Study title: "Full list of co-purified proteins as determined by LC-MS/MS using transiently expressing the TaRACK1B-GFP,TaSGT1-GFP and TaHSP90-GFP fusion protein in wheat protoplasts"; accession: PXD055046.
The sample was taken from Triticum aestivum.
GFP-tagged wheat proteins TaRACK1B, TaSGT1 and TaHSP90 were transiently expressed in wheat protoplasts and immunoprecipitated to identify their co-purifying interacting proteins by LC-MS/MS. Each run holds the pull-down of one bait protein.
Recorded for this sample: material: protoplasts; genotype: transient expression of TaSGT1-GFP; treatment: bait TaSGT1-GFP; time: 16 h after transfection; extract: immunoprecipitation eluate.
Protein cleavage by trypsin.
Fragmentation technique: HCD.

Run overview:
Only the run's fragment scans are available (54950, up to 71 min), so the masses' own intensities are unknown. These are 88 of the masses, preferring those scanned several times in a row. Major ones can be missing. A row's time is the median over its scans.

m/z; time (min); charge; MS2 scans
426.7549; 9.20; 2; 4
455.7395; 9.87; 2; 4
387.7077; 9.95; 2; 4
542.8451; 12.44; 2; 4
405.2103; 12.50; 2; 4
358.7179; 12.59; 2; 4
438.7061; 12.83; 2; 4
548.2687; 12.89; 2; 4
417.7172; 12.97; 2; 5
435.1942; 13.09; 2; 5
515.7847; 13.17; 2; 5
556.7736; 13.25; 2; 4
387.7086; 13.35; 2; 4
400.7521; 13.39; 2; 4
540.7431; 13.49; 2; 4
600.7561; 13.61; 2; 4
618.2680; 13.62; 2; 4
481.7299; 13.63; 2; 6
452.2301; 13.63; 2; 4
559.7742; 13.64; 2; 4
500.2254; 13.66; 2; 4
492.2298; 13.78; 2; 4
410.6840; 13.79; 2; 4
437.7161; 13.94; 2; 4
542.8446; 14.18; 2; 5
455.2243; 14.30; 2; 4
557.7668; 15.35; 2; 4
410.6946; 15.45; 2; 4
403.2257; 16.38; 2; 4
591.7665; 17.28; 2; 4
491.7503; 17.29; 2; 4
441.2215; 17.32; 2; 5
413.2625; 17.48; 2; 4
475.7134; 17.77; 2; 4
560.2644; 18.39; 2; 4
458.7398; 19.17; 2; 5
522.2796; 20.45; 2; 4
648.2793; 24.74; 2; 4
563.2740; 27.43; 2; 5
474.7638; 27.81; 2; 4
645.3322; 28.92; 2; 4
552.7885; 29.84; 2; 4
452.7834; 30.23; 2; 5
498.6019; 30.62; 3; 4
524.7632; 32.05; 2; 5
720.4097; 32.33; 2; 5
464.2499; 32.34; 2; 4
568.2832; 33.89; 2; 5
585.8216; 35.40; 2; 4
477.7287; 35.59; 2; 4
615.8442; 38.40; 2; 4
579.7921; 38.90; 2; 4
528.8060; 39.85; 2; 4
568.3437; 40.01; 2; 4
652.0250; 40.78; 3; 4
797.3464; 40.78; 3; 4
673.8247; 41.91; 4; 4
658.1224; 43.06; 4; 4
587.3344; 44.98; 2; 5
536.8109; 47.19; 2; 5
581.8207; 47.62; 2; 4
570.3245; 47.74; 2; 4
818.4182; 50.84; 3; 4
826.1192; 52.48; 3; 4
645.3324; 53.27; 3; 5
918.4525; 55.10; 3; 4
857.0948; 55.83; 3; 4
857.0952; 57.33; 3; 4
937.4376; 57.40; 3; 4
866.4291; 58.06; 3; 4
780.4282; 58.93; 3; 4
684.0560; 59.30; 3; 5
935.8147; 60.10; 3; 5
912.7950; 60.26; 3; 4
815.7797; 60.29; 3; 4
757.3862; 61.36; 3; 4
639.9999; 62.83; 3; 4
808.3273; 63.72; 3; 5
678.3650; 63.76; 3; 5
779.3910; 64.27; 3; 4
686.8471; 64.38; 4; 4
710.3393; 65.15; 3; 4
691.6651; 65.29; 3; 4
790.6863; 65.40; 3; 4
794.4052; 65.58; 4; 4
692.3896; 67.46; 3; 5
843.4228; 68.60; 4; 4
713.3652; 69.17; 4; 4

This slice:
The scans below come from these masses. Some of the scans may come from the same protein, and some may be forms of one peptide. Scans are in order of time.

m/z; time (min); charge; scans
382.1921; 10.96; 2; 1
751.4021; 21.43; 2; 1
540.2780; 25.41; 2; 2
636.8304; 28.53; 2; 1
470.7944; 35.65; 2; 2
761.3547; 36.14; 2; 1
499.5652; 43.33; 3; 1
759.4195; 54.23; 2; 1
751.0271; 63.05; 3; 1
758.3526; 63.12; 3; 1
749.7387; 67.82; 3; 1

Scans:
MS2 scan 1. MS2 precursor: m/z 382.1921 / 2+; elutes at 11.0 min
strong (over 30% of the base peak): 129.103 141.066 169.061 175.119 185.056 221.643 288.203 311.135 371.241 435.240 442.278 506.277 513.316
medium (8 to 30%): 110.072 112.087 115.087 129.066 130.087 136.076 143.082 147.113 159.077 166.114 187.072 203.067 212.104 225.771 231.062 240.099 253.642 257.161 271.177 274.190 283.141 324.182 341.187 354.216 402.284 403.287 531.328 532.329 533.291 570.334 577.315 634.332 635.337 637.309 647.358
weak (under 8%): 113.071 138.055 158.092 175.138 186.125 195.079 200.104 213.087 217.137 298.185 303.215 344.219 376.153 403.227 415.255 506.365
Sequence: EGAAM(+15.99)IR [confident]
Source protein: PdxS/SNZ N-terminal domain-containing protein (CFC21_017038, A0A9R1DZY8)
Fragment annotation: 175.119 is y1 +R; 288.203 is y2 +I; 435.240 is y3 +M(+15.99); 506.277 is y4 +A; 253.642 is y4^2; 577.315 is y5 +A; 634.332 is y6 +G; 187.072 is b2 +EG; 158.092 is y1-17; 271.177 is y2-17; 371.241 is y3-64; 442.278 is y4-64; 221.643 is y4-64^2; 513.316 is y5-64; 570.334 is y6-64; 169.061 is b2-18; 240.099 is b3-18; 311.135 is b4-18; 159.077 is a2; 200.104 is int. GAA; 112.087 is imm. R-17

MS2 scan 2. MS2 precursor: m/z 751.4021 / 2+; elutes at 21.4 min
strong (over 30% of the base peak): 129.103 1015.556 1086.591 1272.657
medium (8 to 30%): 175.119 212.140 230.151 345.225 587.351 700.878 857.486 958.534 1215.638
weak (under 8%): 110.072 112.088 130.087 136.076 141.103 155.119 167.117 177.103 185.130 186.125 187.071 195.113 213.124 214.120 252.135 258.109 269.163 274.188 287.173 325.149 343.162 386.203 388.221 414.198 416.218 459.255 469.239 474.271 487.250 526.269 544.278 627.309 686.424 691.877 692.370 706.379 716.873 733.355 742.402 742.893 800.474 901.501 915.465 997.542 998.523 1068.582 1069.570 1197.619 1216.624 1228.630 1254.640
Sequence: TKGEAGTGNVIEAVR [confident]
Source protein: PdxS/SNZ N-terminal domain-containing protein (CFC21_017038, A0A9R1DZY8)
Fragment annotation: 175.119 is y1 +R; 274.188 is y2 +V; 345.225 is y3 +A; 474.271 is y4 +E; 587.351 is y5 +I; 686.424 is y6 +V; 800.474 is y7 +N; 857.486 is y8 +G; 958.534 is y9 +T; 1015.556 is y10 +G; 1086.591 is y11 +A; 1215.638 is y12 +E; 1272.657 is y13 +G; 700.878 is y14^2 +K; 230.151 is b2 +TK; 287.173 is b3 +G; 416.218 is b4 +E; 487.250 is b5 +A; 544.278 is b6 +G; 915.465 is b10; 1228.630 is b13 +IEA; 997.542 is y10-18; 998.523 is y10-17; 1068.582 is y11-18; 1069.570 is y11-17; 1197.619 is y12-18; 1254.640 is y13-18; 691.877 is y14-18^2; 692.370 is y14-17^2; 212.140 is b2-18; 213.124 is b2-17; 269.163 is b3-18; 469.239 is b5-18; 526.269 is b6-18; 627.309 is b7-18; 343.162 is b8-17^2; 388.221 is a4; 459.255 is a5; 742.402 is parent-18^2; 742.893 is parent-17^2; 186.125 is int. KG; 187.071 is int. GE; 214.120 is int. NV; 258.109 is int. GEA; 386.203 is int. KGEA; 112.088 is imm. R-17

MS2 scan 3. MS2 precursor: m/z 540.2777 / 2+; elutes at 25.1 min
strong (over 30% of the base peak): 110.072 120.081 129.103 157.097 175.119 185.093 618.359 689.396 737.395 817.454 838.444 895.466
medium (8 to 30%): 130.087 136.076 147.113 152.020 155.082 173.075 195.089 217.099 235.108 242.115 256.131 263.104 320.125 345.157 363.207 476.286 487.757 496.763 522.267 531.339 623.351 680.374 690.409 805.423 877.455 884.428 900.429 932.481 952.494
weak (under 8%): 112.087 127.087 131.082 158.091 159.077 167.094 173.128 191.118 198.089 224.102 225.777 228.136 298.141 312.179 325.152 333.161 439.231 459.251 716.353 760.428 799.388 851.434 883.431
Sequence: FDGAASTAIAR [confident]
Source protein: Carbohydrate kinase PfkB domain-containing protein (CFC21_048774, A0A9R1G0E4)
Fragment annotation: 175.119 is y1 +R; 618.359 is y6; 689.396 is y7 +A; 760.428 is y8 +A; 817.454 is y9 +G; 932.481 is y10 +D; 263.104 is b2 +FD; 320.125 is b3 +G; 158.091 is y1-17; 235.108 is a2; 112.087 is imm. R-17; 120.081 is imm. F

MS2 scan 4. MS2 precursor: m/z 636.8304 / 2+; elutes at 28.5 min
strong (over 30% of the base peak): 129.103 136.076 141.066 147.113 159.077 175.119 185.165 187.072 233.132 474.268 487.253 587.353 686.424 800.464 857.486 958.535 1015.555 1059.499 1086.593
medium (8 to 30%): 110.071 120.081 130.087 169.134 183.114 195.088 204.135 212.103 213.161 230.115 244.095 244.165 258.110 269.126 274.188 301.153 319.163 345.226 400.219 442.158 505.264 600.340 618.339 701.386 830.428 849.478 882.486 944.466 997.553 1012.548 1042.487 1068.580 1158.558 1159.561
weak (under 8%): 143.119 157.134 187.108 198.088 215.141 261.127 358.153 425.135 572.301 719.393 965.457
Relative to scan 2, the neutral mass is about 229.14 Da lighter. Shared peaks include that scan's y4, y5, y6, y7, y8, y9, y10 and y11. Moved by the same mass: scan 2's b4 to 187.072 (b2 here), b5 to 258.110 (b3 here).
Sequence: GEAGTGNVIEAVR [confident]
Source protein: PdxS/SNZ N-terminal domain-containing protein (CFC21_017038, A0A9R1DZY8)
Fragment annotation: 175.119 is y1 +R; 274.188 is y2 +V; 345.226 is y3 +A; 474.268 is y4 +E; 587.353 is y5 +I; 686.424 is y6 +V; 800.464 is y7 +N; 857.486 is y8 +G; 958.535 is y9 +T; 1015.555 is y10 +G; 1086.593 is y11 +A; 187.072 is b2 +GE; 258.110 is b3 +A; 997.553 is y10-18; 1068.580 is y11-18; 159.077 is a2; 230.115 is a3; 185.165 is int. VI-28; 213.161 is int. VI

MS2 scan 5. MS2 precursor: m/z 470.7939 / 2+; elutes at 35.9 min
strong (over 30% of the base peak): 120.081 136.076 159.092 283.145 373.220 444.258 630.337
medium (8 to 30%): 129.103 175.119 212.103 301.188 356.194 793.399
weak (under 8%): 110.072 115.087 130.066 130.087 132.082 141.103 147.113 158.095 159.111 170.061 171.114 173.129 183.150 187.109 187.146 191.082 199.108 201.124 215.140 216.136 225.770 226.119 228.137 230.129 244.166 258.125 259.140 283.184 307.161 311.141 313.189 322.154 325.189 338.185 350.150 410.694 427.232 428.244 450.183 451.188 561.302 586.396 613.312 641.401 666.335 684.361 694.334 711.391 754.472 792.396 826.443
Sequence: unknown

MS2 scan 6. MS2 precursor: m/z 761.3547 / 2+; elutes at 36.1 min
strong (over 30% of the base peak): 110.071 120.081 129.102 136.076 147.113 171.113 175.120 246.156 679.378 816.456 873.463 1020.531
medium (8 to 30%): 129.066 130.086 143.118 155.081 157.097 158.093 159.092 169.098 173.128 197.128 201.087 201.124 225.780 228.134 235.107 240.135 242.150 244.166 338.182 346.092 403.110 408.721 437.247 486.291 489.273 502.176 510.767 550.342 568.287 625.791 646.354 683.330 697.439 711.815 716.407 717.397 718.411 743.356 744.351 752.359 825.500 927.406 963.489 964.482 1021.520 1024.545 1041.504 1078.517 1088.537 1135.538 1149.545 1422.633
Sequence: VGDDDFGHELVYR [confident]
Source protein: Carbohydrate kinase PfkB domain-containing protein (CFC21_048774, A0A9R1G0E4)
Fragment annotation: 175.120 is y1 +R; 338.182 is y2 +Y; 437.247 is y3 +V; 550.342 is y4 +L; 679.378 is y5 +E; 408.721 is y6^2 +H; 873.463 is y7 +G; 1020.531 is y8 +F; 510.767 is y8^2; 1135.538 is y9 +D; 568.287 is y9^2; 625.791 is y10^2 +D; 1422.633 is y12 +GD; 711.815 is y12^2; 157.097 is b2 +VG; 502.176 is b5 +DDD; 158.093 is y1-17; 129.102 is a2; 752.359 is parent-18^2; 403.110 is int. GDDD; 110.071 is imm. H; 120.081 is imm. F; 136.076 is imm. Y

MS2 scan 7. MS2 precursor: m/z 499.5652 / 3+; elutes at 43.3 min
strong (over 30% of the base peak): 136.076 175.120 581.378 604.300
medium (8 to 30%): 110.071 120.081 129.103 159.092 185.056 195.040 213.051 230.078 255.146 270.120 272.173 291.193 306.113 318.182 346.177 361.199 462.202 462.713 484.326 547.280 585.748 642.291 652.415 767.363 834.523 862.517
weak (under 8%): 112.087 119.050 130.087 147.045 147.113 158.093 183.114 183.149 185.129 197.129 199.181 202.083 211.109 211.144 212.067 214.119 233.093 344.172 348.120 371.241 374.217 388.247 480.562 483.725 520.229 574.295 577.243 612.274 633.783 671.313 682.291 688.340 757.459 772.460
Sequence: GGVIMDVVNAEQAR with a calcium ion in place of two protons (+37.947 Da); the site is not settled [possible]
Source protein: PdxS/SNZ N-terminal domain-containing protein (CFC21_017038, A0A9R1DZY8), if the peptide is right
Fragment annotation: 175.120 is y1 +R; 374.217 is y3 +QA; 574.295 is y5 +AE; 688.340 is y6 +N; 520.229 is y9^2 +D(+37.95)VV; 585.748 is y10^2 +M; 642.291 is y11^2 +I; 480.562 is y13^3 +GV; 214.119 is b3 +GGV; 158.093 is y1-17; 671.313 is y6-17; 633.783 is y11-17^2; 112.087 is imm. R-17

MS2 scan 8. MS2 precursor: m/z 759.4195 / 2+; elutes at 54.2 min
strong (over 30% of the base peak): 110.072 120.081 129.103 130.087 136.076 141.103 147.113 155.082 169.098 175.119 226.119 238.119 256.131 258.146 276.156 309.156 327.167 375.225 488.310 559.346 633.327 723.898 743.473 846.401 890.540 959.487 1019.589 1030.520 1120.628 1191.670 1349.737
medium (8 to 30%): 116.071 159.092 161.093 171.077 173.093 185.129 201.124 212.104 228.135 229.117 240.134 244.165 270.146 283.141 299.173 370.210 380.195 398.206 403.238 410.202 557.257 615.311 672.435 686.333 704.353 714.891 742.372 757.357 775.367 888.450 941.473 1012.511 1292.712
Sequence: APGTATEFALAIVEK [probable]
Source protein: BHLH domain-containing protein (TRAES_3BF011300020CFD_c1, A0A077RR46)
Fragment annotation: 147.113 is y1 +K; 276.156 is y2 +E; 375.225 is y3 +V; 488.310 is y4 +I; 559.346 is y5 +A; 672.435 is y6 +L; 743.473 is y7 +A; 890.540 is y8 +F; 1019.589 is y9 +E; 1120.628 is y10 +T; 1191.670 is y11 +A; 1292.712 is y12 +T; 1349.737 is y13 +G; 723.898 is y14^2 +P; 169.098 is b2 +AP; 226.119 is b3 +G; 327.167 is b4 +T; 398.206 is b5 +A; 775.367 is b8 +TEF; 846.401 is b9 +A; 959.487 is b10 +L; 1030.520 is b11 +A; 129.103 is y1-18; 130.087 is y1-17; 258.146 is y2-18; 714.891 is y14-18^2; 309.156 is b4-18; 380.195 is b5-18; 757.357 is b8-18; 941.473 is b10-18; 1012.511 is b11-18; 141.103 is a2; 299.173 is a4; 370.210 is a5; 155.082 is int. PG; 173.093 is int. TA; 185.129 is int. AL; 201.124 is int. VE-28; 229.117 is int. VE; 238.119 is int. PGT-18; 256.131 is int. PGT; 403.238 is int. FALA; 557.257 is int. PGTATE; 120.081 is imm. F

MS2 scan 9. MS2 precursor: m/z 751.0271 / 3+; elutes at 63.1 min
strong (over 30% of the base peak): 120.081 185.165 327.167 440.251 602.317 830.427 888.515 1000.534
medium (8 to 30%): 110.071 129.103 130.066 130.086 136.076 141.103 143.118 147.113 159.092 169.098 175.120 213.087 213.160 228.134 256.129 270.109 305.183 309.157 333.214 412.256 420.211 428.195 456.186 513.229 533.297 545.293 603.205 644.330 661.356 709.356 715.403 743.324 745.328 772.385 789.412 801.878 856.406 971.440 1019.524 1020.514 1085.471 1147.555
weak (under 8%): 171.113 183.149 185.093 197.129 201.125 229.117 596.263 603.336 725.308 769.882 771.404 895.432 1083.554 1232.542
Sequence: DPTAQTELDNFMVQQLDGTK [probable]
Source protein: phosphopyruvate hydratase (LOC123119121, A0A3B6MII9)
Fragment annotation: 147.113 is y1 +K; 305.183 is y3 +GT; 420.211 is y4 +D; 533.297 is y5 +L; 661.356 is y6 +Q; 789.412 is y7 +Q; 1019.524 is y9 +MV; 213.087 is b2 +DP; 513.229 is b5 +TAQ; 743.324 is b7 +TE; 856.406 is b8 +L; 971.440 is b9 +D; 1085.471 is b10 +N; 1232.542 is b11 +F; 129.103 is y1-18; 130.086 is y1-17; 644.330 is y6-17; 771.404 is y7-18; 772.385 is y7-17; 596.263 is b6-18; 725.308 is b7-18; 185.093 is a2; 120.081 is imm. F

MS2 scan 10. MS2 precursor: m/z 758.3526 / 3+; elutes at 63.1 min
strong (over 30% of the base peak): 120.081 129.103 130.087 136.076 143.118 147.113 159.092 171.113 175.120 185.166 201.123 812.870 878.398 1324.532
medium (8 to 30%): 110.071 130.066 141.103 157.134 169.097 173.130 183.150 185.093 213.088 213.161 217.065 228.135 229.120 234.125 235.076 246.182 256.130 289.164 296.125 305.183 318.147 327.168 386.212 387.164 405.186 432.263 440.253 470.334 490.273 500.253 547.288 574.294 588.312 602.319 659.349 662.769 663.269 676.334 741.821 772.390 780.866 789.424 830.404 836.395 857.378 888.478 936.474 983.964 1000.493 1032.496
Sequence: DPTAQTELDNFMVQQLDGTK with a sodium ion in place of a proton (+21.982 Da) (unlocalised) [possible]
Source protein: phosphopyruvate hydratase (LOC123119121, A0A3B6MII9), if the peptide is right
Fragment annotation: 147.113 is y1 +K; 305.183 is y3 +GT; 789.424 is y7; 888.478 is y8 +V; 213.088 is b2 +DP; 878.398 is b8; 129.103 is y1-18; 130.087 is y1-17; 772.390 is y7-17; 296.125 is b3-18; 185.093 is a2; 120.081 is imm. F

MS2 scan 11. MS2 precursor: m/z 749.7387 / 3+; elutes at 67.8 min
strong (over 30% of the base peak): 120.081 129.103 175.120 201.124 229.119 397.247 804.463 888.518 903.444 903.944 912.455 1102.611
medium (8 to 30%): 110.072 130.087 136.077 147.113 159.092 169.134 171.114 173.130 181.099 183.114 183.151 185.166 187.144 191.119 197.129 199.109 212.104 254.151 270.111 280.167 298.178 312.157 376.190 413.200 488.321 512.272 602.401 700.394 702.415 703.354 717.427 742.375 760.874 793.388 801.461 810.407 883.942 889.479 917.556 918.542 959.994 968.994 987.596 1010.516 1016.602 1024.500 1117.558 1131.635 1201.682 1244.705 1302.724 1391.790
Sequence: GGPPGDLYVFIDVLSDSVLKR [confident]
Source protein: Uncharacterized protein (LOC123102859, A0A3B6MNB6)
Fragment annotation: 175.120 is y1 +R; 602.401 is y5; 717.427 is y6 +D; 804.463 is y7 +S; 917.556 is y8 +L; 1016.602 is y9 +V; 1131.635 is y10 +D; 1244.705 is y11 +I; 1391.790 is y12 +F; 212.104 is b3 +GGP; 700.394 is y6-17; 270.111 is int. PGD; 376.190 is int. FID; 120.081 is imm. F; 136.077 is imm. Y
Likely interfering peptide: VPTVDVSVVDLTVR (2+, m/z 749.93): 197.129 is b2; 298.178 is b3; 397.247 is b4; 488.321 is y4; 512.272 is b5; 702.415 is y6; 888.518 is y8; 1102.611 is y10; 1201.682 is y11; 1302.724 is y12

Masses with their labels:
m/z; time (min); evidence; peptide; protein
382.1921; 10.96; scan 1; EGAAM(+15.99)IR; PdxS/SNZ N-terminal domain-containing protein (A0A9R1DZY8)
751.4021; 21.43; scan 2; TKGEAGTGNVIEAVR; PdxS/SNZ N-terminal domain-containing protein (A0A9R1DZY8)
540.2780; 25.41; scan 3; FDGAASTAIAR; Carbohydrate kinase PfkB domain-containing protein (A0A9R1G0E4)
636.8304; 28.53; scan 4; GEAGTGNVIEAVR; PdxS/SNZ N-terminal domain-containing protein (A0A9R1DZY8)
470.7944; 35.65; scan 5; no label; -
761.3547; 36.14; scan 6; VGDDDFGHELVYR; Carbohydrate kinase PfkB domain-containing protein (A0A9R1G0E4)
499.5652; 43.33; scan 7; GGVIMDVVNAEQAR with a calcium ion in place of two protons (+37.947 Da); the site is not settled (only a guess); PdxS/SNZ N-terminal domain-containing protein (A0A9R1DZY8), if the peptide is right
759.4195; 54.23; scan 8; APGTATEFALAIVEK; BHLH domain-containing protein (A0A077RR46)
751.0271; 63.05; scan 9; DPTAQTELDNFMVQQLDGTK; phosphopyruvate hydratase (A0A3B6MII9)
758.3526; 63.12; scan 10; DPTAQTELDNFMVQQLDGTK, carrying a sodium ion in place of a proton (+21.982 Da) at an undetermined site (only a guess); phosphopyruvate hydratase (A0A3B6MII9), if the peptide is right
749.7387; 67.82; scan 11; GGPPGDLYVFIDVLSDSVLKR; Uncharacterized protein (A0A3B6MNB6)

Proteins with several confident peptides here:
- Scans 1, 2 and 4: 3 peptides of PdxS/SNZ N-terminal domain-containing protein (CFC21_017038, A0A9R1DZY8). These scans cover residues 234-255 of its 386 residues. Scan 7 may belong here too.
- Scans 3 and 6: 2 peptides of Carbohydrate kinase PfkB domain-containing protein (CFC21_048774, A0A9R1G0E4). These scans cover residues 219-231 and 244-254 of its 526 residues.